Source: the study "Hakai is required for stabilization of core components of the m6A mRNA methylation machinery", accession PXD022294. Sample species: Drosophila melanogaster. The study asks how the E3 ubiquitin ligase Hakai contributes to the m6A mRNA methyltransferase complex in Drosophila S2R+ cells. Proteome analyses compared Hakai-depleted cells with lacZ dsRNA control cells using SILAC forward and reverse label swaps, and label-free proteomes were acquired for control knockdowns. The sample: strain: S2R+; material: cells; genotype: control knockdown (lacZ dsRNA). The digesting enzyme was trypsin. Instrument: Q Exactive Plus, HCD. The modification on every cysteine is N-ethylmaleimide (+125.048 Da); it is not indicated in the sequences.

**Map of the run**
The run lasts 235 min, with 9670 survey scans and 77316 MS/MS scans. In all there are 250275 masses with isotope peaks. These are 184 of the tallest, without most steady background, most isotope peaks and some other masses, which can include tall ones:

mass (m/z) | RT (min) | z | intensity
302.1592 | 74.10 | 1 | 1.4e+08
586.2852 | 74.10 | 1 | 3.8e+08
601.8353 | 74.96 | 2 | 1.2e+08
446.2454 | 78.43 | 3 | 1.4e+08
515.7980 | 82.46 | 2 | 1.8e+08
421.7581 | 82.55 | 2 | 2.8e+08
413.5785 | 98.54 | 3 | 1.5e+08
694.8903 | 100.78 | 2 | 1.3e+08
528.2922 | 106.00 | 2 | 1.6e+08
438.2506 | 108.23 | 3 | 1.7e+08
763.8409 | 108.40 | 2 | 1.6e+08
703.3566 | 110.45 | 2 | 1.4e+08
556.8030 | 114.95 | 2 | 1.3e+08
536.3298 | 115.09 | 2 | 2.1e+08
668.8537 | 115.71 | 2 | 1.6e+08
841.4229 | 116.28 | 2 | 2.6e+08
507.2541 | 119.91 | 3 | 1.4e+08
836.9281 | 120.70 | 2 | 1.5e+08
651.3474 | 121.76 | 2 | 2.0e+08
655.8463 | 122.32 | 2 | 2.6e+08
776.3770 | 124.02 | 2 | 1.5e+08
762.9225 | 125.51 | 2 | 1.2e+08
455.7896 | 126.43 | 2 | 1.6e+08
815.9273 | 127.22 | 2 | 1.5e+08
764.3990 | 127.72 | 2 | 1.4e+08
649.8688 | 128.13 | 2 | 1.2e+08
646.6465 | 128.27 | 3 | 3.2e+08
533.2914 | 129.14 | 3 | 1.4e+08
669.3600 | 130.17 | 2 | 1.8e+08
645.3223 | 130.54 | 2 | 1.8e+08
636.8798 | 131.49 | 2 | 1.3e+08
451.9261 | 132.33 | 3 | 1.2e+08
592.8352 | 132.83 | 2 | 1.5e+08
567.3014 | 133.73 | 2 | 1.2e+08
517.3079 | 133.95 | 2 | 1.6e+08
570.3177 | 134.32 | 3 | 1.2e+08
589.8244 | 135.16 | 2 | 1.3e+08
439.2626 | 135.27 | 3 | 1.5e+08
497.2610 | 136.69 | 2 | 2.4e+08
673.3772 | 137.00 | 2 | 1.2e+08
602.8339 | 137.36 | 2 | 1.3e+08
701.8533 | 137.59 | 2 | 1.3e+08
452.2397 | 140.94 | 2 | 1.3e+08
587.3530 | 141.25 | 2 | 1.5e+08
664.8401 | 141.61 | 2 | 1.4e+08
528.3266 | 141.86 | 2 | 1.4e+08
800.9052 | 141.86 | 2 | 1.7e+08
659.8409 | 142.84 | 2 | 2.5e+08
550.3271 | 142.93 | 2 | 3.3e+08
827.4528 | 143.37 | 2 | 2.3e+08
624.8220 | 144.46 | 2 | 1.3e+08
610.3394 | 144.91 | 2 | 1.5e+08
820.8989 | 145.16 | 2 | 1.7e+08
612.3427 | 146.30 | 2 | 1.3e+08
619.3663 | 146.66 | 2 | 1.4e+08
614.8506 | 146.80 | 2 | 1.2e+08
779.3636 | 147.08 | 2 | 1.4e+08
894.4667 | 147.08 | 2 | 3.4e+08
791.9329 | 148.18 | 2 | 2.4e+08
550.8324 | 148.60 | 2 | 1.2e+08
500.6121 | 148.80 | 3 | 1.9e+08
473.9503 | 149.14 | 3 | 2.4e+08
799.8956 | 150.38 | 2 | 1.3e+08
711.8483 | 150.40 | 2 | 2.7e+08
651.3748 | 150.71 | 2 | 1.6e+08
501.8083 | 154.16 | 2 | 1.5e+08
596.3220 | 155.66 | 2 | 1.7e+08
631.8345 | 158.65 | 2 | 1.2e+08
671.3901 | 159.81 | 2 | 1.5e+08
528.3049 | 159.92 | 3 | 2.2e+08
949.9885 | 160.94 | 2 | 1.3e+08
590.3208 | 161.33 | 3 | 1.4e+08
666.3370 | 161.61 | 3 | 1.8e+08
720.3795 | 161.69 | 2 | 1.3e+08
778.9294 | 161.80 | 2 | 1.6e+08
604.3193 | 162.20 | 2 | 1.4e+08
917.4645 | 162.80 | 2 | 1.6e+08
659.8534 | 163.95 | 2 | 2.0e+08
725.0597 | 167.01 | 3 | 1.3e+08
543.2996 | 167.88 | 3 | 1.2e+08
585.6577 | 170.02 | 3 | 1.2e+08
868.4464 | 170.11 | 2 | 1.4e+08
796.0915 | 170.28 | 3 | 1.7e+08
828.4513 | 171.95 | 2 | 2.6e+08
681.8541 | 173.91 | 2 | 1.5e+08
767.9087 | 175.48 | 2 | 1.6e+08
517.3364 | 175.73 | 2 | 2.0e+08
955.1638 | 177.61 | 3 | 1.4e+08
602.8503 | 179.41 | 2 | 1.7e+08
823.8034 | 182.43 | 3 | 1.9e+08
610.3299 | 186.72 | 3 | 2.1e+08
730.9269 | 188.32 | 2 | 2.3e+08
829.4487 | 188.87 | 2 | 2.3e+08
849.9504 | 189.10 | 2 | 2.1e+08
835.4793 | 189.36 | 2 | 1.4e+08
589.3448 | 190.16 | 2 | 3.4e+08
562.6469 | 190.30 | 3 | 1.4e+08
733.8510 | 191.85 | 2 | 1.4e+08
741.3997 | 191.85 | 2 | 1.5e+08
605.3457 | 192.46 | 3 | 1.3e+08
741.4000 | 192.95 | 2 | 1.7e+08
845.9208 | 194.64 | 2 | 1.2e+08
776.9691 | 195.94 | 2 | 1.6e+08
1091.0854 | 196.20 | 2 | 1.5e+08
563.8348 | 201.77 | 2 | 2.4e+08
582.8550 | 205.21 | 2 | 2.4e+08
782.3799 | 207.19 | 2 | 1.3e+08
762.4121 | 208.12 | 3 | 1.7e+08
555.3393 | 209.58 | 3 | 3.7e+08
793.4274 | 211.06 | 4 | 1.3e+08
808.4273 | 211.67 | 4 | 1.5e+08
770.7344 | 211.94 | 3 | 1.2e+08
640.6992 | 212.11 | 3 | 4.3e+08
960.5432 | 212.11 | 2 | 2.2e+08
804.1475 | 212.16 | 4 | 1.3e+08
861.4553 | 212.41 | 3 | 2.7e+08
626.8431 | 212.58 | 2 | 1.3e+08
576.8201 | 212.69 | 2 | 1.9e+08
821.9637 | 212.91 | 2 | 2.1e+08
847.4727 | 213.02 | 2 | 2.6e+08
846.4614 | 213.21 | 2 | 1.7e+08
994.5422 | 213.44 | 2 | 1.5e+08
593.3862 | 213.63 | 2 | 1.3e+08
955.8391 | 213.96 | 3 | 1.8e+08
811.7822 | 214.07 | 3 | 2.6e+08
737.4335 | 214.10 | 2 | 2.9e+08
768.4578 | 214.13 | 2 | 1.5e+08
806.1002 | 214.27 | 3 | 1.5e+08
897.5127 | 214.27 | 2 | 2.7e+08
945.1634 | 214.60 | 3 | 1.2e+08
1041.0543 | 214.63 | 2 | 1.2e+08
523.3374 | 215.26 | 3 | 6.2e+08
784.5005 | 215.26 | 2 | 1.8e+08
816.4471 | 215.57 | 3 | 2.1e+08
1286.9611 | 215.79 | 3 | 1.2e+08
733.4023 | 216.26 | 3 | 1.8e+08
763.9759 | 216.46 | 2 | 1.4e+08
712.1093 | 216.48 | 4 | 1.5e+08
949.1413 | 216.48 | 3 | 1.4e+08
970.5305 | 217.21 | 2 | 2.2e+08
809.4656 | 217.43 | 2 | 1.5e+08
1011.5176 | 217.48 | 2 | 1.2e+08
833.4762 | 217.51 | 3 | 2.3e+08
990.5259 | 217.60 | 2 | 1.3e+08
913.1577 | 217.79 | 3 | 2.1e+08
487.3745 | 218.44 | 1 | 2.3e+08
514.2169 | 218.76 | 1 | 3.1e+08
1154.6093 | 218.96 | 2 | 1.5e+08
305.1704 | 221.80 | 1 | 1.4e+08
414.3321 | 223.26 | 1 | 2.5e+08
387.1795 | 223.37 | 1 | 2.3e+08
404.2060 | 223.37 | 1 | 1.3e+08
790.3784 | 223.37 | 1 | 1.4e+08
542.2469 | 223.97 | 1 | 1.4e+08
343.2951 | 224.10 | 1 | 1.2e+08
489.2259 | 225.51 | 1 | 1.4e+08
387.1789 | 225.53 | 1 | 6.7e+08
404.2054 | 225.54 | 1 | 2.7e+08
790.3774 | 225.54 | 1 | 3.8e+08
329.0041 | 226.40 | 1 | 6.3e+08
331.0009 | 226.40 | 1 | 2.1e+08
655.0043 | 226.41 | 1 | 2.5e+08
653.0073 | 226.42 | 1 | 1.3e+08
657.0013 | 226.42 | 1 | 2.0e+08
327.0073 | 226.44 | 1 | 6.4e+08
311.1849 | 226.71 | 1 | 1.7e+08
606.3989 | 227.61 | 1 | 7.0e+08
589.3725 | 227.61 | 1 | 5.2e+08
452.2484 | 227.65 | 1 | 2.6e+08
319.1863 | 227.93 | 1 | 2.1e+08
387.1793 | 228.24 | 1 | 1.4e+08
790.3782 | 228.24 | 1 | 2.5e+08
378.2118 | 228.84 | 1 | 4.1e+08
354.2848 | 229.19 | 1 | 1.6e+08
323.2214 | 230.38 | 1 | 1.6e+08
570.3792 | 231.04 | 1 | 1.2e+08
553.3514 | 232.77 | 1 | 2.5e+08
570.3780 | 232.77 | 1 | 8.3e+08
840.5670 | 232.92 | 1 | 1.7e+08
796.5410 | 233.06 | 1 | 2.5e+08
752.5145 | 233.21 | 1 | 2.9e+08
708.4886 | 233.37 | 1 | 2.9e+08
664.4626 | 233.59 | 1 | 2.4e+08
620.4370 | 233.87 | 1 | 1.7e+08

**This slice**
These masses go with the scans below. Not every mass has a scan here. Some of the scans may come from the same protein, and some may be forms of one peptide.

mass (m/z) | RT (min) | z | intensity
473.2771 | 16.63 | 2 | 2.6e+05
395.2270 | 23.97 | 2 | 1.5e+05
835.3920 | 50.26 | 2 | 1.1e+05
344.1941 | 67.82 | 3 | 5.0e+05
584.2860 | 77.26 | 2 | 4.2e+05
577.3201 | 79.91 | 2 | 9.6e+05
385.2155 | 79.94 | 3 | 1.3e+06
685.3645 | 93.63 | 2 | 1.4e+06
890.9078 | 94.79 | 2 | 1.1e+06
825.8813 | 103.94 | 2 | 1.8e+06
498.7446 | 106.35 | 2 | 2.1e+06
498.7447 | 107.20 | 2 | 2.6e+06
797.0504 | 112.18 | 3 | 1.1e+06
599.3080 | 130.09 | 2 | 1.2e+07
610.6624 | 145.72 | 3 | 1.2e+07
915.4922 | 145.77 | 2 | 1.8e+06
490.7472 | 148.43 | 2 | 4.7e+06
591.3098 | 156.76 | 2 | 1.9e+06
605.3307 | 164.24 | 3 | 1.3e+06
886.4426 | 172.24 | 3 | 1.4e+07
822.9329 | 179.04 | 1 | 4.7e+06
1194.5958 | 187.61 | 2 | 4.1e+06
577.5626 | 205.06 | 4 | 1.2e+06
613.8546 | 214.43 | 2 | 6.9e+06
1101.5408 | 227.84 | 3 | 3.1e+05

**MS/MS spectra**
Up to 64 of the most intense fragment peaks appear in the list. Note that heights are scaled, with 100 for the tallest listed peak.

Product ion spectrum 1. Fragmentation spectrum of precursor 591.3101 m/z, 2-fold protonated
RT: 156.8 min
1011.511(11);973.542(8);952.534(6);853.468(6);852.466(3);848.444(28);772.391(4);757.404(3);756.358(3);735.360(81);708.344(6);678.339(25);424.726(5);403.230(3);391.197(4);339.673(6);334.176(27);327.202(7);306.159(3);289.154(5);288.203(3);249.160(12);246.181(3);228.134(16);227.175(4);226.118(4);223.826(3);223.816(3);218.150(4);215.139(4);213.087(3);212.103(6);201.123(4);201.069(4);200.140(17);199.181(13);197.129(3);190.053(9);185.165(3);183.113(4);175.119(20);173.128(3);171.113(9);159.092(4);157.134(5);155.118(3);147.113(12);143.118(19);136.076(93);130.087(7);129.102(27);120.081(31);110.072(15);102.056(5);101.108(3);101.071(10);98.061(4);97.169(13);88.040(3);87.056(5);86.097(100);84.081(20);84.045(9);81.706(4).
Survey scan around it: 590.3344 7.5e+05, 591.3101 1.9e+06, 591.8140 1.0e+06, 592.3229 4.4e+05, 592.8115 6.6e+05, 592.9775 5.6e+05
Assigned peaks: immonium Q-NH3 84.045; immonium L/I 86.097; immonium Q 101.071; immonium F 120.081; immonium Y 136.076; a2+ 143.118; b2+ 171.113; y1+ 175.119; PQ internal 226.118; y2+ 306.159; b3+ 334.176; y5++ 339.673; y7++ 424.726; y5+ 678.339; y6+ 735.360; y7+ 848.444; y8+ 1011.511
Candidates, best first:
* GLYLGPQFMR - 0.99
Protein: Rab3 GTPase-activating protein catalytic subunit (Rab3GAP1, Q9VQ26)

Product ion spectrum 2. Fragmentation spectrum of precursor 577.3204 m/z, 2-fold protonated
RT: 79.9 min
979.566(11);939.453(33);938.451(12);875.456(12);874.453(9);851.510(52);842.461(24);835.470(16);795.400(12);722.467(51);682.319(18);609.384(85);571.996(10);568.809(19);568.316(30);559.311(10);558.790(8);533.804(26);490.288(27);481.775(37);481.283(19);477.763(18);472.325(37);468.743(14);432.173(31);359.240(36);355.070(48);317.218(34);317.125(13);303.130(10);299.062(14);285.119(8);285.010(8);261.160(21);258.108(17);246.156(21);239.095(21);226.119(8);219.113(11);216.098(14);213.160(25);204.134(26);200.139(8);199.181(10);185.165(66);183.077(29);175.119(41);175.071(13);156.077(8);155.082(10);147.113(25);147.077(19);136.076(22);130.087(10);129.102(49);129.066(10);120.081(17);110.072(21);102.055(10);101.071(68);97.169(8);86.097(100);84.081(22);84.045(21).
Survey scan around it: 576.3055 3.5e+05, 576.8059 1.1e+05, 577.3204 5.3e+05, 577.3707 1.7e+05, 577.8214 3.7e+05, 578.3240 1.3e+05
Assigned peaks: immonium E-H2O 84.045; immonium L/I 86.097; immonium Q 101.071; immonium E 102.055; immonium H 110.072; a2+ 147.077; b2+ 175.071; y1+ 175.119; SQ internal 216.098; y2+ 246.156; QE internal 258.108; b3-H2O+ 285.119; b3+ 303.130; y3+ 359.240; b4+ 432.173; y4+ 472.325; y8-H2O++ 481.283; y8-NH3++ 481.775; y8++ 490.288; y9++ 533.804; parent-H2O++ 568.316; parent-NH3++ 568.809; y5+ 609.384; b6+ 682.319; y6+ 722.467; b7+ 795.400; y7+ 851.510; y8+ 979.566
Candidates, best first:
* SSQELHILAR - 0.99
Protein: Rab3 GTPase-activating protein catalytic subunit (Rab3GAP1, Q9VQ26)

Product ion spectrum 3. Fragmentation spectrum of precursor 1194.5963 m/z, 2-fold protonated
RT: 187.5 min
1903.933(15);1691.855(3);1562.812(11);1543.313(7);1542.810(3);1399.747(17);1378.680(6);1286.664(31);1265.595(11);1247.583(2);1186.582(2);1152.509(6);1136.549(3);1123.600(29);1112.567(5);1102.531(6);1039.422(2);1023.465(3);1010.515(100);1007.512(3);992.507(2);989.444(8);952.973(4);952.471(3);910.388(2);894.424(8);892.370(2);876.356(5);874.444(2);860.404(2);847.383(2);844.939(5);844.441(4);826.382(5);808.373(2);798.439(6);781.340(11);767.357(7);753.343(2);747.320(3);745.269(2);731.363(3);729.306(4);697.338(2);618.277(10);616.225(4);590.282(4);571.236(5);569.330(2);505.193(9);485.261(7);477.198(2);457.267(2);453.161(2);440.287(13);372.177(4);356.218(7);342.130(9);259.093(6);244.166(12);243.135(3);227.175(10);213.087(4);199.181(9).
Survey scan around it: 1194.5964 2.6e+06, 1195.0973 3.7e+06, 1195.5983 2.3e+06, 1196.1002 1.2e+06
Assigned peaks: a2+ 199.181; PD internal 213.087; b2+ 227.175; LE internal 243.135; y2+ 244.166; EE internal 259.093; EPD internal 342.130; b3+ 356.218; LEE internal 372.177; y4+ 440.287; a4+ 457.267; b4+ 485.261; PDEY internal 505.193; y5+ 569.330; PDTQE internal 571.236; PDEYL internal 618.277; b6+ 697.338; PDEYLY internal 781.340; y7+ 798.439; b7-H2O+ 808.373; b7+ 826.382; y16++ 952.471; y16++ M+1 952.973; b8+ 989.444; y9-H2O+ 992.507; y9+ 1010.515; b9+ 1102.531; y10+ 1123.600; b10-H2O+ 1247.583; b10+ 1265.595; y11+ 1286.664; b11+ 1378.680; y12+ 1399.747; y13+ 1562.812; y14+ 1691.855; y16+ 1903.933
Candidates, best first:
* LLEEPDEYLYIPDTQEPVPK - 0.99
Protein: Rab3 GTPase-activating protein catalytic subunit (Rab3GAP1, Q9VQ26)

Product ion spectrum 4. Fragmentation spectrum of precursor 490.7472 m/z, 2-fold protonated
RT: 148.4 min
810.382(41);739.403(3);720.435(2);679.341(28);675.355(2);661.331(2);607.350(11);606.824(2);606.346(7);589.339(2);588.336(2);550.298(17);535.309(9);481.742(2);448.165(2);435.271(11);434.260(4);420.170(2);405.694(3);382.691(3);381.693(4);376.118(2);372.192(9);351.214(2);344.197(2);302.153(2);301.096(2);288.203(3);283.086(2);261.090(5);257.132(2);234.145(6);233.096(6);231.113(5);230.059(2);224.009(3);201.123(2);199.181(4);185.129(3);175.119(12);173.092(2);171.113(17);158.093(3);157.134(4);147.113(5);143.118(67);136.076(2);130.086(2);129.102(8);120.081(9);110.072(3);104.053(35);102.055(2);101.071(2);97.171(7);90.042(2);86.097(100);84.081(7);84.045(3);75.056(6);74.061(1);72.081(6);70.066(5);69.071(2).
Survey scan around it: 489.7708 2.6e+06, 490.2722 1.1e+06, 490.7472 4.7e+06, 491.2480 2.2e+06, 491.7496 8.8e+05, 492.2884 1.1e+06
Assigned peaks: immonium E-H2O 84.045; immonium L/I 86.097; immonium E 102.055; immonium M 104.053; immonium F 120.081; a2+ 143.118; y1-NH3+ 158.093; b2+ 171.113; y1+ 175.119; ME-CO internal 233.096; ME internal 261.090; y2+ 288.203; b3+ 302.153; MED internal 376.118; y6++ 405.694; y3+ 435.271; parent-H2O++ 481.742; y4+ 550.298; y5-H2O+ 661.331; y5+ 679.341; y6+ 810.382
Candidates, best first:
* GIMEDFIR - 0.99
Protein: Rab3 GTPase-activating protein catalytic subunit (Rab3GAP1, Q9VQ26)

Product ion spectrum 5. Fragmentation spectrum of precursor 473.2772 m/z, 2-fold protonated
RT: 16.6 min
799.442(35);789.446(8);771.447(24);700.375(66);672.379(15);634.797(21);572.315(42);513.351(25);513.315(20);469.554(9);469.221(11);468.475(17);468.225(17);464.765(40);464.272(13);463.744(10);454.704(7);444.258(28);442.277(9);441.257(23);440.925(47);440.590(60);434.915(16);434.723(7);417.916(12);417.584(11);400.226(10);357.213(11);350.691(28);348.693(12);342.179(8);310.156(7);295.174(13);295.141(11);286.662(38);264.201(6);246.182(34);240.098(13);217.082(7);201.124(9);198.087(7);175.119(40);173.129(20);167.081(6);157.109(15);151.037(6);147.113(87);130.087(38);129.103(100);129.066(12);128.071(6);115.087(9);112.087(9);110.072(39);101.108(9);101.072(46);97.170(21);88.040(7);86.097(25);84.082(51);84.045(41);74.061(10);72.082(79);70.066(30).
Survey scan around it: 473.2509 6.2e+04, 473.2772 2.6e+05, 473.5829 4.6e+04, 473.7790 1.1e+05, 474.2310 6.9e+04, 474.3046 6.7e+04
Assigned peaks: immonium V 72.082; immonium Q-NH3 84.045; immonium K-NH3 84.082; immonium L/I 86.097; immonium Q 101.072; immonium K 101.108; immonium R-NH3 112.087; y1-H2O+ 129.103; y1-NH3+ 130.087; y1+ 147.113; SL-CO internal 173.129; SL internal 201.124; y2+ 246.182; b5++ 286.662; b6-NH3++ 342.179; b6++ 350.691; y3-NH3+ 357.213; b7++ 400.226; b4+ 444.258; parent-H2O++ 464.272; parent-NH3++ 464.765; b5+ 572.315; a6+ 672.379; b6+ 700.375; a7+ 771.447; y7+ 789.446; b7+ 799.442
Candidates, best first:
* RSSLQQVK - 0.95
Protein: Rab3 GTPase-activating protein catalytic subunit (Rab3GAP1, Q9VQ26)

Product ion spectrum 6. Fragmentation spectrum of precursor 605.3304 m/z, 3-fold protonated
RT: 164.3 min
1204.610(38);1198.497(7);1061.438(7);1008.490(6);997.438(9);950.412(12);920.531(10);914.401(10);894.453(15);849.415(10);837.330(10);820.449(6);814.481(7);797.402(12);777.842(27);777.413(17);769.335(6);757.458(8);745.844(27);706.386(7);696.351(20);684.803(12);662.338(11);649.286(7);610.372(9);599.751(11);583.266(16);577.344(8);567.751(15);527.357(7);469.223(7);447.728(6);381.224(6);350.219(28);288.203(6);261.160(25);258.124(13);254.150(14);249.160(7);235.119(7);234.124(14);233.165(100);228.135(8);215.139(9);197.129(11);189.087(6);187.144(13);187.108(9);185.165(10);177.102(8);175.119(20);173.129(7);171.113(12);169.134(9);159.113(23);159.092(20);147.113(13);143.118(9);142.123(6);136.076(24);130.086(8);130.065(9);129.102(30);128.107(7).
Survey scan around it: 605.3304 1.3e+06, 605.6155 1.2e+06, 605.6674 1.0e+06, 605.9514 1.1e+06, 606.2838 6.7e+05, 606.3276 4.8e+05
Assigned peaks: immonium Y 136.076; y1+ 175.119; a2+ 233.165; y3++ 235.119; b2+ 261.160; VLH internal 350.219; y7++ 447.728; y3+ 469.223; y4+ 583.266; b5+ 610.372; y11-H2O++ 662.338; y5+ 696.351; y13++ 777.413; y6+ 797.402; b14++ 820.449; y7+ 894.453; b8+ 920.531; y8+ 1008.490; y10+ 1204.610
Candidates, best first:
* FIVLHPVNPTLNYMR - 0.99
Protein: Rab3 GTPase-activating protein catalytic subunit (Rab3GAP1, Q9VQ26)

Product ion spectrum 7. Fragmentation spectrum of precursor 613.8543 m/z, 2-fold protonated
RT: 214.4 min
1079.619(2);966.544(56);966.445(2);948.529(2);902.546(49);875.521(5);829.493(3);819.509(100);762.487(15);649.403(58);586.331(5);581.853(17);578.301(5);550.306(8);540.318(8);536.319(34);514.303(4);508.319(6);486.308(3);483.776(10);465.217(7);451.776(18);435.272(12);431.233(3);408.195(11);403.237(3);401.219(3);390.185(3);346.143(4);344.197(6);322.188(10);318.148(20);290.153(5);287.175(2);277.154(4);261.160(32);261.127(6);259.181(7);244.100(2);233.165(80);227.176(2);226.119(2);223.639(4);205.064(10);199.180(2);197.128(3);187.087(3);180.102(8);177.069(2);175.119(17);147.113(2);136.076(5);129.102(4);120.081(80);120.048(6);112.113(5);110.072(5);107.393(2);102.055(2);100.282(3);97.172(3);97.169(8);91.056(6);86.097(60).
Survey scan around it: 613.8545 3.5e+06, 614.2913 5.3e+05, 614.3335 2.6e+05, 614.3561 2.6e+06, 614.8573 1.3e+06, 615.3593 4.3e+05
Assigned peaks: immonium L/I 86.097; immonium F 120.081; y1+ 175.119; M[Oxidation]G-CO internal 177.069; LL-CO internal 199.180; M[Oxidation]G internal 205.064; LL internal 227.176; a2+ 233.165; LM[Oxidation] internal 261.127; b2+ 261.160; LM[Oxidation]G internal 318.148; y2+ 322.188; b3-CH4SO+ 344.197; b3-H2O+ 390.185; b4-CH4SO+ 401.219; b3+ 408.195; LM[Oxidation]GL internal 431.233; y3+ 435.272; y8-CH4SO++ 451.776; b4+ 465.217; y8++ 483.776; y9-CH4SO++ 508.319; b5-CH4SO+ 514.303; y4+ 536.319; y9++ 540.318; a5+ 550.306; b5+ 578.301; parent-CH4SO++ 581.853; y5+ 649.403; y6+ 762.487; y7+ 819.509; y8-CH4SO+ 902.546; y8-H2O+ 948.529; y8+ 966.544; y9+ 1079.619
Candidates, best first:
* FLM[Oxidation]GLLTLFR - 0.99
Protein: Rab3 GTPase-activating protein catalytic subunit (Rab3GAP1, Q9VQ26)

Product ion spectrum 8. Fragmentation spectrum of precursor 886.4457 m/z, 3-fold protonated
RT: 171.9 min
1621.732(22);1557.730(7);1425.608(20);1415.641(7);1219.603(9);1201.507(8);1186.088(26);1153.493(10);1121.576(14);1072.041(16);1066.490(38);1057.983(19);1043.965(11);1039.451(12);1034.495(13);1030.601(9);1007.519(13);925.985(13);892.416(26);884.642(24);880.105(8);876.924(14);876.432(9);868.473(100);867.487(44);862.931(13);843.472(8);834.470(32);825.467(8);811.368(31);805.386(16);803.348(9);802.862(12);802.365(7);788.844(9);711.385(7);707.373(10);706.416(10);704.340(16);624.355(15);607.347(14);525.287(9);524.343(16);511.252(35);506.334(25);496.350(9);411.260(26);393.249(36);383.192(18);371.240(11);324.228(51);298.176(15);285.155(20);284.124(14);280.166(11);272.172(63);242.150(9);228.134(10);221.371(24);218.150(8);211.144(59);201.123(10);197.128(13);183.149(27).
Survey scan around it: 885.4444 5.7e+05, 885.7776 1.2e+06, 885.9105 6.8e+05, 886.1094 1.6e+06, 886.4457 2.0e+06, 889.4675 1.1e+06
Assigned peaks: y2-NH3+ 201.123; y2+ 218.150; b3+ 285.155; b7+ 805.386; parent-NH3+++ 880.105; y16++ 925.985; y17++ 1007.519; y18++ 1072.041; y19++ 1121.576; y20++ 1186.088; b21++ 1219.603
Candidates, best first:
* NGIEVEYHQAILEDEELVRAEAK picked at isotope +2 - 0.85
Protein: Rab3 GTPase-activating protein catalytic subunit (Rab3GAP1, Q9VQ26)

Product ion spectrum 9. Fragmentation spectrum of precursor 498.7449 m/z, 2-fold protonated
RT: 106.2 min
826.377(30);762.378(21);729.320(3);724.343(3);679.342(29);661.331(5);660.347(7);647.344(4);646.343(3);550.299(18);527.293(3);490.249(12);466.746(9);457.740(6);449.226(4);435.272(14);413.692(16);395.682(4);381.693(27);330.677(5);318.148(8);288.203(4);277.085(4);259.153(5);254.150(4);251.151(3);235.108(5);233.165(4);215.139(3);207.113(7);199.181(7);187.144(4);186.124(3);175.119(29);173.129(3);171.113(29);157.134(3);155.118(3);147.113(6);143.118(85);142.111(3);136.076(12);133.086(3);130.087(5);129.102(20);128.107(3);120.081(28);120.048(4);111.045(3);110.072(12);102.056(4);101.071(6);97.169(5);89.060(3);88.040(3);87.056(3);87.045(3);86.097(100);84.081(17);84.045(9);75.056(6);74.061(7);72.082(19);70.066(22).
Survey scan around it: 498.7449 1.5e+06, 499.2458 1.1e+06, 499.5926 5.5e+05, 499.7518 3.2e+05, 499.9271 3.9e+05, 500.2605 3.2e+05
Relative to scan 4, the neutral mass is about 16.00 Da heavier. Shared peaks include scan 4's b2+, y1+, y2+, y3+, y4+ and y5+. Shifted by that mass, divided by the ion's charge: scan 4's b3+ to 318.148, y6+ to 826.377, y6++ to 413.692.
Assigned peaks: immonium E-H2O 84.045; immonium L/I 86.097; immonium D 88.040; immonium E 102.056; immonium F 120.081; a2+ 143.118; b2+ 171.113; y1+ 175.119; b3-CH4SO+ 254.150; M[Oxidation]E internal 277.085; y2+ 288.203; b3+ 318.148; y6-CH4SO++ 381.693; y6++ 413.692; y3+ 435.272; parent-CH4SO++ 466.746; y4+ 550.299; y5-H2O+ 661.331; y5+ 679.342; y6-CH4SO+ 762.378; y6+ 826.377
Candidates, best first:
* GIM[Oxidation]EDFIR - 0.99
Protein: Rab3 GTPase-activating protein catalytic subunit (Rab3GAP1, Q9VQ26)

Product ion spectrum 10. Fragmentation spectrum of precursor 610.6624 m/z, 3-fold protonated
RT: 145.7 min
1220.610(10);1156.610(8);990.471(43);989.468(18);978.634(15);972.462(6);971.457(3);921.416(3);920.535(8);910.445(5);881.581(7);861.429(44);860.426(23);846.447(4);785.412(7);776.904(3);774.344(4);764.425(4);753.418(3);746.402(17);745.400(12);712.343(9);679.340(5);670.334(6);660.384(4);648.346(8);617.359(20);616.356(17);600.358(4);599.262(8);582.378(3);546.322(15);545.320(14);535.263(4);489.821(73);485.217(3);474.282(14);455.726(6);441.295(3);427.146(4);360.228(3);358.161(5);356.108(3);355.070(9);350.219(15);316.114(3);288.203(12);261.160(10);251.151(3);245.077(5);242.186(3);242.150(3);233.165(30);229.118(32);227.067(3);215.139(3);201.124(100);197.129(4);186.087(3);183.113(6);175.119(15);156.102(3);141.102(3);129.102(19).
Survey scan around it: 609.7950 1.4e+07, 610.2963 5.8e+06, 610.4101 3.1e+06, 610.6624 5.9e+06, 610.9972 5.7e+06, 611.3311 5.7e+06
Compared with scan 6, the neutral mass is about 16.00 Da heavier. The peaks in common include that scan's b2+, b8+ and y1+. Shifted by that mass, divided by the ion's charge: scan 6's y3+ to 485.217, y4+ to 599.262, y5+ to 712.343, y7+ to 910.445, y7++ to 455.726.
Assigned peaks: y1+ 175.119; a2+ 233.165; b2+ 261.160; VLH internal 350.219; b3+ 360.228; y7++ 455.726; y3+ 485.217; y4-CH4SO+ 535.263; y4+ 599.262; y5-CH4SO+ 648.346; y11-H2O++ 670.334; y11++ 679.340; y5+ 712.343; b13-NH3++ 746.402; y13-CH4SO++ 753.418; y13-NH3++ 776.904; y13++ 785.412; y7-CH4SO+ 846.447; y7+ 910.445; b8+ 920.535; y10-CH4SO+ 1156.610; y10+ 1220.610
Candidates, best first:
* FIVLHPVNPTLNYM[Oxidation]R - 0.99
Protein: Rab3 GTPase-activating protein catalytic subunit (Rab3GAP1, Q9VQ26)
Another precursor seems to contribute: DLEDEAAWIR (2+, m/z 609.29): b2+ 229.118; y2+ 288.203; b3+ 358.161; y3+ 474.282; y4+ 545.320; y5+ 616.356; y6+ 745.400; y7+ 860.426; y8+ 989.468

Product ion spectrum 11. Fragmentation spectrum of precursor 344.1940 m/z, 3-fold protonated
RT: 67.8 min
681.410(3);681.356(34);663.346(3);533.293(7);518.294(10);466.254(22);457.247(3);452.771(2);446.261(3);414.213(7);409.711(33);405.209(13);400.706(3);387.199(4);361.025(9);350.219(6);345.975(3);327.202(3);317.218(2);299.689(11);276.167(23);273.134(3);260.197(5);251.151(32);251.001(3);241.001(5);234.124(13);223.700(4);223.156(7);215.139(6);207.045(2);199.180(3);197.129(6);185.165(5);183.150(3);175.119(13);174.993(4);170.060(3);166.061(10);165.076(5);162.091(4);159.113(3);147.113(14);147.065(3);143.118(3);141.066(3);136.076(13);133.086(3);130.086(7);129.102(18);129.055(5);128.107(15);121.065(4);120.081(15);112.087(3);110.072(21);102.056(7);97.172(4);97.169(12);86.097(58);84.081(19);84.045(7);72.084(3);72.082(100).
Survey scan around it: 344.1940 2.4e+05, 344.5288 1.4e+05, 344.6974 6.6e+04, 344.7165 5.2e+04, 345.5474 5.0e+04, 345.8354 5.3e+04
Assigned peaks: immonium V 72.082; immonium E-H2O 84.045; immonium L/I 86.097; immonium E 102.056; immonium H 110.072; immonium R-NH3 112.087; immonium Y 136.076; y1+ 175.119; a2+ 185.165; LH-CO internal 223.156; LH internal 251.151; y2+ 276.167; b3+ 350.219; y3-H2O+ 387.199; y6-H2O++ 400.706; y3+ 405.209; y6++ 409.711; LHY internal 414.213; y7-H2O++ 457.247; y7++ 466.254; y4+ 518.294; y5-H2O+ 663.346; y5+ 681.356
Candidates, best first:
* VLHYLETR - 0.99
Protein: Rab3 GTPase-activating protein catalytic subunit (Rab3GAP1, Q9VQ26)

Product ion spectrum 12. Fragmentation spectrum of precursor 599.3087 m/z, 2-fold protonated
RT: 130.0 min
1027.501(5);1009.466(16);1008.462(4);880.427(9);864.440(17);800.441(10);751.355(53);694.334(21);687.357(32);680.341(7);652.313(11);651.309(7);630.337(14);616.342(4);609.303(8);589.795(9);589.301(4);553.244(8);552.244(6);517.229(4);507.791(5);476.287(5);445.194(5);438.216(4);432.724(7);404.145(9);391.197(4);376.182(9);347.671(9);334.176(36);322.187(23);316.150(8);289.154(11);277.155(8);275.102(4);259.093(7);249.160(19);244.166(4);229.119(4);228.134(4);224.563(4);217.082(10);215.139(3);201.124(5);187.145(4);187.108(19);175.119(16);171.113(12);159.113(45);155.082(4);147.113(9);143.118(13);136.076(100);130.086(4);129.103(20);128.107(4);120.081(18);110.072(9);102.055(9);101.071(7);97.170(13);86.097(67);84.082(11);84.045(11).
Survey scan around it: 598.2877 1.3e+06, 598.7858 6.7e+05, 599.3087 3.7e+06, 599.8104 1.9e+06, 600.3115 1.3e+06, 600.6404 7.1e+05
Compared with scan 1, this peptide measures about 16.00 Da heavier. Recurring here: that scan's b2+, b3+ and y1+. Shifted by that mass, divided by the ion's charge: scan 1's y5+ to 694.334, y5++ to 347.671, y6+ to 751.355, y7+ to 864.440, y7++ to 432.724.
Assigned peaks: immonium Q-NH3 84.045; immonium L/I 86.097; immonium Q 101.071; immonium F 120.081; immonium Y 136.076; a2+ 143.118; GP internal 155.082; b2+ 171.113; y1+ 175.119; LY-CO internal 249.160; LY internal 277.155; b3+ 334.176; y5++ 347.671; y6++ 376.182; y7++ 432.724; y5-CH4SO+ 630.337; y6-CH4SO+ 687.357; y5+ 694.334; y6+ 751.355; y7-CH4SO+ 800.441; y7+ 864.440; y8+ 1027.501
Candidates, best first:
* GLYLGPQFM[Oxidation]R - 0.99
Protein: Rab3 GTPase-activating protein catalytic subunit (Rab3GAP1, Q9VQ26)
Another precursor seems to contribute: SVEEVVDDFR (2+, m/z 597.78): b2+ 187.108; b3+ 316.150; y2+ 322.187; b4+ 445.194; y4+ 552.244; y5+ 651.309; y8+ 1008.462

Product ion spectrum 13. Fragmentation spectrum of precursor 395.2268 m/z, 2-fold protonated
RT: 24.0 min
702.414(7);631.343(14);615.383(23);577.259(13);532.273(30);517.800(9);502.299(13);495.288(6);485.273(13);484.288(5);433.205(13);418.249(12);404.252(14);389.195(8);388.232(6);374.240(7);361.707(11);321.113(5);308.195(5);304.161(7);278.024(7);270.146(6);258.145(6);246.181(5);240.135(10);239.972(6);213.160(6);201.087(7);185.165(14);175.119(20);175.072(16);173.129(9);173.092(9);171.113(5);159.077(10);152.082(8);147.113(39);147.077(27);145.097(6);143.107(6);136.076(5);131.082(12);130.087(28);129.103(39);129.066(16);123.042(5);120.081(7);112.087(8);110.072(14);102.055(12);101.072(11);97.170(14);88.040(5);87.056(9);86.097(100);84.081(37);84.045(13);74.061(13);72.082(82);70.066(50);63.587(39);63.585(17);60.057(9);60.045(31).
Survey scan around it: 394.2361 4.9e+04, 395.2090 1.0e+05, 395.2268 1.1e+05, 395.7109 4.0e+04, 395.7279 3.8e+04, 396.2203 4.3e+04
Assigned peaks: a1+ 60.045; immonium V 72.082; immonium Q-NH3 84.045; immonium K-NH3 84.081; immonium L/I 86.097; immonium Q 101.072; y1-H2O+ 129.103; y1-NH3+ 130.087; a2+ 147.077; y1+ 147.113; b2+ 175.072; y2+ 246.181; b3-H2O+ 270.146; y5++ 308.195; y3+ 374.240; y4-H2O+ 484.288; y4-NH3+ 485.273; y4+ 502.299; y5+ 615.383; y6+ 702.414
Candidates, best first:
* SSLQQVK - 0.99
Protein: Rab3 GTPase-activating protein catalytic subunit (Rab3GAP1, Q9VQ26)

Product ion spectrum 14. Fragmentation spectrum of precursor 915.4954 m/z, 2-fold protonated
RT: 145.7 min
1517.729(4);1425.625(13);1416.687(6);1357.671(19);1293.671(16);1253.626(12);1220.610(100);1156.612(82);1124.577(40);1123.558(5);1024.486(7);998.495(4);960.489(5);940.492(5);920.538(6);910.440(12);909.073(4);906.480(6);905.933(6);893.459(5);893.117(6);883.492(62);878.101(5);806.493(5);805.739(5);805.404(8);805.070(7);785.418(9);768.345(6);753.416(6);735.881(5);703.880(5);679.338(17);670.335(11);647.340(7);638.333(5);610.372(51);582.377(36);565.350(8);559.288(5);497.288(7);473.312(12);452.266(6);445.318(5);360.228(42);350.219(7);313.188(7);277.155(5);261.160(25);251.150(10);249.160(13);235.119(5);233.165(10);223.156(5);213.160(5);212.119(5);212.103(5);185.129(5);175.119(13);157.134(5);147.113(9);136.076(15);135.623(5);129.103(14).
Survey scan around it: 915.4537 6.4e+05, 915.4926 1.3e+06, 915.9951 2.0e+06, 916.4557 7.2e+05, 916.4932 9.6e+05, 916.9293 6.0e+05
Same neutral mass as scan 10, in a different charge state and at about the same time. Recurring here: scan 10's b2+, b3+, b8+, y1+, y7+, y10+, y11++ and y13++.
Assigned peaks: immonium Y 136.076; y1+ 175.119; NP internal 212.103; IV internal 213.160; LH-CO internal 223.156; a2+ 233.165; HP internal 235.119; LH internal 251.150; b2+ 261.160; VLH internal 350.219; b3+ 360.228; a4+ 445.318; b4+ 473.312; a5+ 582.377; b5+ 610.372; y11-CH4SO++ 647.340; y11-H2O++ 670.335; y11++ 679.338; y12-CH4SO++ 703.880; y12++ 735.881; y13-CH4SO++ 753.416; y13++ 785.418; b7+ 806.493; parent-CH4SO++ 883.492; parent-H2O++ 906.480; y7+ 910.440; b8+ 920.538; y8-CH4SO+ 960.489; y8+ 1024.486; y9+ 1123.558; y10-CH4SO+ 1156.612; y10+ 1220.610; y11-CH4SO+ 1293.671; y11+ 1357.671
Candidates, best first:
* FIVLHPVNPTLNYM[Oxidation]R - 0.90
Protein: Rab3 GTPase-activating protein catalytic subunit (Rab3GAP1, Q9VQ26)

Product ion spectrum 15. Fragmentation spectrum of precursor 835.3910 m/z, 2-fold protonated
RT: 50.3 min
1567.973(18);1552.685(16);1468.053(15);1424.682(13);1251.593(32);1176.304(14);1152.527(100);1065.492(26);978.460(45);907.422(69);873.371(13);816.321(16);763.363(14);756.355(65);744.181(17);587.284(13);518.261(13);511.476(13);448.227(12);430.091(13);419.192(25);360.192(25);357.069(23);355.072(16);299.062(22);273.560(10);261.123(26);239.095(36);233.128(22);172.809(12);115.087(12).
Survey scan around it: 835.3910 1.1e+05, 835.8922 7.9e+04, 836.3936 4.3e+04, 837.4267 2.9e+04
Assigned peaks: PY-CO internal 233.128; PY internal 261.123; PYV internal 360.192; b4+ 419.192; b5+ 518.261; b6-H2O+ 587.284; y17++ 756.355; b8+ 763.363; b10+ 907.422; y12+ 978.460; y13+ 1065.492; y14+ 1152.527; y15+ 1251.593
Candidates, best first:
* ASPYVSSAGSSSSGAGAAR - 0.90
Protein: BTB-protein-VII, isoform F (BtbVII, Q9VZU5)

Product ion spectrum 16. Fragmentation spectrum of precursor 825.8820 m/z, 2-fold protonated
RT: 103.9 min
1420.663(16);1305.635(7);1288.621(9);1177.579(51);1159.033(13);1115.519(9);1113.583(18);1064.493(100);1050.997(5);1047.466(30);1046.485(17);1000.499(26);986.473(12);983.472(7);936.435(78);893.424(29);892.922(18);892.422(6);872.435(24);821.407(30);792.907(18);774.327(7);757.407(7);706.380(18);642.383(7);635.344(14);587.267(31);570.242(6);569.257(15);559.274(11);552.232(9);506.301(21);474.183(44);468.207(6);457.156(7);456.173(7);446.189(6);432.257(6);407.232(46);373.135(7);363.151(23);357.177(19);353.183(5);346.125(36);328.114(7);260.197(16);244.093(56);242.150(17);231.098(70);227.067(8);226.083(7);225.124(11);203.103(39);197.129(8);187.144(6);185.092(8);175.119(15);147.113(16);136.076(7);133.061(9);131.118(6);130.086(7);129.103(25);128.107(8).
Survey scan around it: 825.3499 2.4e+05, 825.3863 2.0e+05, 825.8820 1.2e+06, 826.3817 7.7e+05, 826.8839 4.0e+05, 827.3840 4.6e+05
Assigned peaks: y1-H2O+ 129.103; y1-NH3+ 130.086; y1+ 147.113; a2+ 203.103; b2+ 231.098; QL internal 242.150; DQ internal 244.093; y2+ 260.197; b3-H2O+ 328.114; b3+ 346.125; DQL internal 357.177; EDQ internal 373.135; y3+ 407.232; a4+ 446.189; b4-H2O+ 456.173; b4-NH3+ 457.156; b4+ 474.183; y4+ 506.301; a5+ 559.274; b5-H2O+ 569.257; b5-NH3+ 570.242; b5+ 587.267; y5+ 635.344; y6-CH4SO+ 642.383; y6+ 706.380; y7-CH4SO+ 757.407; y7+ 821.407; y8-CH4SO+ 872.435; y8+ 936.435; y9-CH4SO+ 1000.499; y9-H2O+ 1046.485; y9-NH3+ 1047.466; y9+ 1064.493; y10-CH4SO+ 1113.583; y10+ 1177.579; y11-NH3+ 1288.621; y11+ 1305.635; y12+ 1420.663
Candidates, best first:
* TEDQLQDDAEVM[Oxidation]LK - 0.99
Protein: Rab3 GTPase-activating protein catalytic subunit (Rab3GAP1, Q9VQ26)

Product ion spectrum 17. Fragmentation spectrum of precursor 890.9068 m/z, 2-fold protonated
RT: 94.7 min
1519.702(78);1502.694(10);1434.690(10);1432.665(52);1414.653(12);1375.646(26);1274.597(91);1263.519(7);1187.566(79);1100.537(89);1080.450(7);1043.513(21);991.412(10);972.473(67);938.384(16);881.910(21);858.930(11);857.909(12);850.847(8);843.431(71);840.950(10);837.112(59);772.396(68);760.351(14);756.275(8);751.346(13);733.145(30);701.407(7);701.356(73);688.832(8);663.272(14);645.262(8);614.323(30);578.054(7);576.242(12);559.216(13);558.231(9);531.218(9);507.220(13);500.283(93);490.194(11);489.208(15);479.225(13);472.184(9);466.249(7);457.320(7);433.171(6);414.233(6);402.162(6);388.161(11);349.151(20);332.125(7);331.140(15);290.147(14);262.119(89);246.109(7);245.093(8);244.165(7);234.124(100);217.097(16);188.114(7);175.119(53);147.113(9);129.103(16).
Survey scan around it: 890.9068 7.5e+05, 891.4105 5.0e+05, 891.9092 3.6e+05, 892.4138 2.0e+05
Assigned peaks: y1+ 175.119; a2+ 234.124; b2-NH3+ 245.093; SGT internal 246.109; b2+ 262.119; y2+ 290.147; b3-H2O+ 331.140; b3-NH3+ 332.125; b3+ 349.151; b4-H2O+ 388.161; a5+ 479.225; b5-H2O+ 489.208; b5-NH3+ 490.194; y4+ 500.283; b5+ 507.220; b6-H2O+ 576.242; y5+ 614.323; b7-H2O+ 663.272; y6+ 701.356; y16-H2O++ 751.346; y16++ 760.351; y7+ 772.396; y8+ 843.431; parent-H2O++ 881.910; b10+ 938.384; y9+ 972.473; b11-H2O+ 991.412; y10+ 1043.513; b12+ 1080.450; y11+ 1100.537; y12+ 1187.566; b14-H2O+ 1263.519; y13+ 1274.597; y14+ 1375.646; y15-H2O+ 1414.653; y15+ 1432.665; y16+ 1519.702
Candidates, best first:
* NFSGTSSGAEAASNPLDR - 0.99
Protein: Rab3 GTPase-activating protein catalytic subunit (Rab3GAP1, Q9VQ26)

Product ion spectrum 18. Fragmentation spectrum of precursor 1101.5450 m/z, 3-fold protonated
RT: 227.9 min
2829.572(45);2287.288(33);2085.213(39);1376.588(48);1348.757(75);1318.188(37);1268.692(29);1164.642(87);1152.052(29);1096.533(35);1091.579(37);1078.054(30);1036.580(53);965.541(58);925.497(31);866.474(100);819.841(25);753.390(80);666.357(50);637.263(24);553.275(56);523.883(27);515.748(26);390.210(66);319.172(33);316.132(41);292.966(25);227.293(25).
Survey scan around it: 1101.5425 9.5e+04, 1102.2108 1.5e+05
Assigned peaks: no ion series assigned
Candidates, best first: unidentified

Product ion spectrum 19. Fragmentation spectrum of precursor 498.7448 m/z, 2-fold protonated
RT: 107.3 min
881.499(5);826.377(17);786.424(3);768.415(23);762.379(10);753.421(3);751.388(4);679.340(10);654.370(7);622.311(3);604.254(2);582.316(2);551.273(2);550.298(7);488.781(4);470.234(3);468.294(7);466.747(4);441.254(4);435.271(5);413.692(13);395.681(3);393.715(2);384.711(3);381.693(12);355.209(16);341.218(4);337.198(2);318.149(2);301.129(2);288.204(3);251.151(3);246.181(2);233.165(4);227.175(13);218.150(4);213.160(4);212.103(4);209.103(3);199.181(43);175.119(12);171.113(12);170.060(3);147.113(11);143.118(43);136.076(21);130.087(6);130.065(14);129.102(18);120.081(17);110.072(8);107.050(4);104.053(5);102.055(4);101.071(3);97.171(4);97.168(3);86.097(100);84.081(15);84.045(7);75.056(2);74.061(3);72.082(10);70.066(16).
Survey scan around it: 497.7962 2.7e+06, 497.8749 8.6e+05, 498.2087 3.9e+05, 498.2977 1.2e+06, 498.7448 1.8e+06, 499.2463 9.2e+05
Same precursor as scan 9. The peaks in common include scan 9's b3+, y1+, y2+, y3+, y4+, y5+, y6+ and y6++.
Assigned peaks: immonium E-H2O 84.045; immonium L/I 86.097; immonium E 102.055; immonium M 104.053; immonium F 120.081; a2+ 143.118; b2+ 171.113; y1+ 175.119; y2+ 288.204; b3+ 318.149; y6-CH4SO++ 381.693; y6++ 413.692; y3+ 435.271; parent-CH4SO++ 466.747; y7++ 470.234; y4+ 550.298; y5+ 679.340; y6-CH4SO+ 762.379; y6+ 826.377
Candidates, best first:
* GIM[Oxidation]EDFIR - 0.99
Protein: Rab3 GTPase-activating protein catalytic subunit (Rab3GAP1, Q9VQ26)
Another precursor seems to contribute: LLNWIHAK (2+, m/z 497.80): y1+ 147.113; y2+ 218.150; b2+ 227.175; b3+ 341.218; y3+ 355.209; y4+ 468.294; y5+ 654.370; y6+ 768.415; y7+ 881.499

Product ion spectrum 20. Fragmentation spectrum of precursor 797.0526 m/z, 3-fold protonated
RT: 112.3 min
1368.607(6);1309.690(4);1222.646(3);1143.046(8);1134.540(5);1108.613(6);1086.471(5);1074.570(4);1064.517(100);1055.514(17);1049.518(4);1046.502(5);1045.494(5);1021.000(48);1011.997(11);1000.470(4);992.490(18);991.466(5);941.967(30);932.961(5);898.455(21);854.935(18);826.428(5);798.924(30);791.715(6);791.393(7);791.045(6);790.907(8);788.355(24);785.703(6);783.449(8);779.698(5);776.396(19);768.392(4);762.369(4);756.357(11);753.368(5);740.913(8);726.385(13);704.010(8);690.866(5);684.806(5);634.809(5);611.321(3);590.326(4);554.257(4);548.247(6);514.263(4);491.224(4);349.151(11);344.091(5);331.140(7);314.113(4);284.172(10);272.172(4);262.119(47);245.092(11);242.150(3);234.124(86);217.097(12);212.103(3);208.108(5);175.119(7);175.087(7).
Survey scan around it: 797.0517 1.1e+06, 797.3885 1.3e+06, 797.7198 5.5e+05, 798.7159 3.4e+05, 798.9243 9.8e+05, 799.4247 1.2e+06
Against scan 17, the neutral mass is about 608.34 Da heavier. Shared peaks include scan 17's b2+ and b3+. Shifted by that mass, divided by the ion's charge: that scan's y1+ to 783.449 (y6+ here), y4+ to 1108.613 (y9+ here), y5+ to 1222.646 (y10+ here), y6+ to 1309.690 (y11+ here), y16++ to 1064.517 (y21++ here).
Assigned peaks: NP internal 212.103; a2+ 234.124; b2-NH3+ 245.092; b2+ 262.119; y2+ 284.172; b3-H2O+ 331.140; b3+ 349.151; y4+ 514.263; y12++ 690.866; y13++ 726.385; y6+ 783.449; y14++ 790.907; parent-H2O+++ 791.045; y15++ 826.428; y16++ 854.935; y17++ 898.455; y18-H2O++ 932.961; y18++ 941.967; y19++ 992.490; y20-H2O++ 1011.997; y20++ 1021.000; y21-H2O++ 1055.514; y21++ 1064.517; y9+ 1108.613; y10+ 1222.646; y11+ 1309.690
Candidates, best first:
* NFSGTSSGAEAASNPLDRITEHK - 0.99
Protein: Rab3 GTPase-activating protein catalytic subunit (Rab3GAP1, Q9VQ26)

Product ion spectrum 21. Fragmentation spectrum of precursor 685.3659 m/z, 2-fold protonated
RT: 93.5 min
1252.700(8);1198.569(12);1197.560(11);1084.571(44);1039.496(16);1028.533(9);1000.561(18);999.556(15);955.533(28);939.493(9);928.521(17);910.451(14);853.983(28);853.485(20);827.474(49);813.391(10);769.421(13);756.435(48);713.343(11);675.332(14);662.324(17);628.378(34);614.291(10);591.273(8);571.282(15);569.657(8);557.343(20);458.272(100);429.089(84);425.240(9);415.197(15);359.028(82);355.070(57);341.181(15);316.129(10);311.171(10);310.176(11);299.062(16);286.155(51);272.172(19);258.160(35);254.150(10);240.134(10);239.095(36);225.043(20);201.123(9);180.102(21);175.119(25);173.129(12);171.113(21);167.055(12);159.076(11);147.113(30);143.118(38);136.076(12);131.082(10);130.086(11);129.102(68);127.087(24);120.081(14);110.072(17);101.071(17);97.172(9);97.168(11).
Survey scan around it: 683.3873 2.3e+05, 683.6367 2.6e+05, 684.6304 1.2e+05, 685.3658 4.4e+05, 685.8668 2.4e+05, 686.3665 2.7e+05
Assigned peaks: immonium Q 101.071; y1+ 175.119; a2+ 258.160; b2+ 286.155; b3+ 415.197; y4+ 458.272; y5+ 557.343; b5+ 614.291; y6+ 628.378; y7+ 756.435; b7+ 813.391; y8+ 827.474; y9+ 955.533; y10+ 1084.571
Candidates, best first:
* VWEQAQAVPVSR - 0.99
Protein: Rab3 GTPase-activating protein catalytic subunit (Rab3GAP1, Q9VQ26)

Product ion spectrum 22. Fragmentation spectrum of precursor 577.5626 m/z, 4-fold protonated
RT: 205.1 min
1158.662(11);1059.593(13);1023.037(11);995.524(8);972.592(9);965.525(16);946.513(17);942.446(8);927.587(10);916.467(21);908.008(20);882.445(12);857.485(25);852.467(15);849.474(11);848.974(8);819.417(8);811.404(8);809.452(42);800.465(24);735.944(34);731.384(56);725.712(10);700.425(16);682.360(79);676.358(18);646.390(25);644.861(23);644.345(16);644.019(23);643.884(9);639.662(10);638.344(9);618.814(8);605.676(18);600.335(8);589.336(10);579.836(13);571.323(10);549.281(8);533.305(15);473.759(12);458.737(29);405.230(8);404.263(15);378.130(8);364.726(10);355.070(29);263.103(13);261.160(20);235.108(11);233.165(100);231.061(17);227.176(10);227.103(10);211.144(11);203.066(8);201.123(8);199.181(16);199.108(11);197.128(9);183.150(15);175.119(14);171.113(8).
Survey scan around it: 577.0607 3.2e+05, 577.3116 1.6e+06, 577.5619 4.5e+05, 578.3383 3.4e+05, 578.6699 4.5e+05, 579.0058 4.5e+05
Assigned peaks: DD-CO internal 203.066; DD internal 231.061; a2+ 233.165; FD-CO internal 235.108; b2+ 261.160; FD internal 263.103; FDD internal 378.130; y3+ 404.263; y6++ 405.230; y7++ 473.759; y4+ 533.305; y9-NH3++ 571.323; y9++ 579.836; y15+++ 605.676; y10++ 643.884; y16+++ 644.019; y5+ 646.390; y17+++ 682.360; y11++ 700.425; y18+++ 731.384; y12++ 735.944; y13++ 800.465; y6+ 809.452; y14-NH3++ 848.974; y14-NH3++ M+1 849.474; y14++ 857.485; y15++ 908.008; y7+ 946.513; y16++ 965.525; y17++ 1023.037; y8+ 1059.593; y9+ 1158.662
Candidates, best first:
* LFDDTNEALKVLHYLETRK picked at isotope +2 - 0.99
Protein: Rab3 GTPase-activating protein catalytic subunit (Rab3GAP1, Q9VQ26)

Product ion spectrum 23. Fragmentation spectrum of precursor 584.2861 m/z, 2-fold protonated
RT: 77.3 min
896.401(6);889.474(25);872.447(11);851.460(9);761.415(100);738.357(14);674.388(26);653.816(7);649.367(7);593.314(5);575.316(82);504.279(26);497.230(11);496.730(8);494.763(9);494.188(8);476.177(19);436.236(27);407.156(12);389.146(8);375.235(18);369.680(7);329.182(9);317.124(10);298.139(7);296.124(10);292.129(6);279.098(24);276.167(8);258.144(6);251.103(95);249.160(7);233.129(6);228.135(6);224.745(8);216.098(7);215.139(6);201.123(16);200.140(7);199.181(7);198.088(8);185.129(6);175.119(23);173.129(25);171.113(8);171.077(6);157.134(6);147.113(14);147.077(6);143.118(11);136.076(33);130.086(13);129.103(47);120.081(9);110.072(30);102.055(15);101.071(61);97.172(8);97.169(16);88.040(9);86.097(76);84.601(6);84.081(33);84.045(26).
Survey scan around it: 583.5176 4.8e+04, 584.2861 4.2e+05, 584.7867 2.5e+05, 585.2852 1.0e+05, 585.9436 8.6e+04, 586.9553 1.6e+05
Assigned peaks: immonium E-H2O 84.045; a1+ 88.040; immonium Q 101.071; immonium E 102.055; immonium Y 136.076; VA-CO internal 143.118; VA internal 171.113; VT-CO internal 173.129; y1+ 175.119; QS-H2O internal 198.088; VT internal 201.123; QS internal 216.098; a2+ 251.103; SVA internal 258.144; y2+ 276.167; b2+ 279.098; YQ internal 292.129; y6-NH3++ 329.182; y3+ 375.235; b3-H2O+ 389.146; b3+ 407.156; y8-H2O++ 436.236; b4-H2O+ 476.177; b4+ 494.188; y4+ 504.279; y5+ 575.316; y6+ 674.388; y7+ 761.415; y8-NH3+ 872.447; y8+ 889.474
Candidates, best first:
* DYQSVAEVTR - 0.99
Protein: Rab3 GTPase-activating protein catalytic subunit (Rab3GAP1, Q9VQ26)

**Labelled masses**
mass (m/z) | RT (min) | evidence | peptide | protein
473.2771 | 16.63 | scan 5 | RSSLQQVK | Rab3GAP1
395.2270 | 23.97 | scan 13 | SSLQQVK | Rab3GAP1
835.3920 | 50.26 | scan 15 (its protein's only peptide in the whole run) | ASPYVSSAGSSSSGAGAAR | BtbVII (rests on one peptide)
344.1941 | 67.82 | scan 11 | VLHYLETR | Rab3GAP1
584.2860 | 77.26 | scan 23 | DYQSVAEVTR | Rab3GAP1
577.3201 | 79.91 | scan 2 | SSQELHILAR | Rab3GAP1
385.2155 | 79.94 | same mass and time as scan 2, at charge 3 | SSQELHILAR | Rab3GAP1
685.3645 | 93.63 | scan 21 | VWEQAQAVPVSR | Rab3GAP1
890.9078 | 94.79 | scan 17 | NFSGTSSGAEAASNPLDR | Rab3GAP1
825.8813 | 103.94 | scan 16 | TEDQLQDDAEVM[Oxidation]LK | Rab3GAP1
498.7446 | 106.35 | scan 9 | GIM[Oxidation]EDFIR | Rab3GAP1
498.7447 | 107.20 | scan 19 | GIM[Oxidation]EDFIR | Rab3GAP1
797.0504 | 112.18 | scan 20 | NFSGTSSGAEAASNPLDRITEHK | Rab3GAP1
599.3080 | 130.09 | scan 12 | GLYLGPQFM[Oxidation]R | Rab3GAP1
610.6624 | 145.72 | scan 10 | FIVLHPVNPTLNYM[Oxidation]R | Rab3GAP1
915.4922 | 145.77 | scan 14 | FIVLHPVNPTLNYM[Oxidation]R | Rab3GAP1
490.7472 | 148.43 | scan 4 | GIMEDFIR | Rab3GAP1
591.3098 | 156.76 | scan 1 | GLYLGPQFMR | Rab3GAP1
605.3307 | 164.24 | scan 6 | FIVLHPVNPTLNYMR | Rab3GAP1
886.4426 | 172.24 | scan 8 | NGIEVEYHQAILEDEELVRAEAK picked at isotope +2 | Rab3GAP1
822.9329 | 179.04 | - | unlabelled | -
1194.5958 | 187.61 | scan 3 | LLEEPDEYLYIPDTQEPVPK | Rab3GAP1
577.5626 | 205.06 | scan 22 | LFDDTNEALKVLHYLETRK picked at isotope +2 | Rab3GAP1
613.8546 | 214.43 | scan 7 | FLM[Oxidation]GLLTLFR | Rab3GAP1
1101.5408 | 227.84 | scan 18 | unlabelled | -

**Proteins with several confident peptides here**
- Scans 1, 2, 3, 4, 5, 6, 7, 8, 9, 10, 11, 12, 13, 14, 16, 17, 19, 20, 21, 22 and 23: 16 peptides of Rab3 GTPase-activating protein catalytic subunit (Rab3GAP1, Q9VQ26). These scans cover residues 68-90, 117-126, 133-147, 211-220, 341-350, 359-381, 591-624, 654-661, 696-707, 711-729, 816-823 and 886-895 of its 916 residues.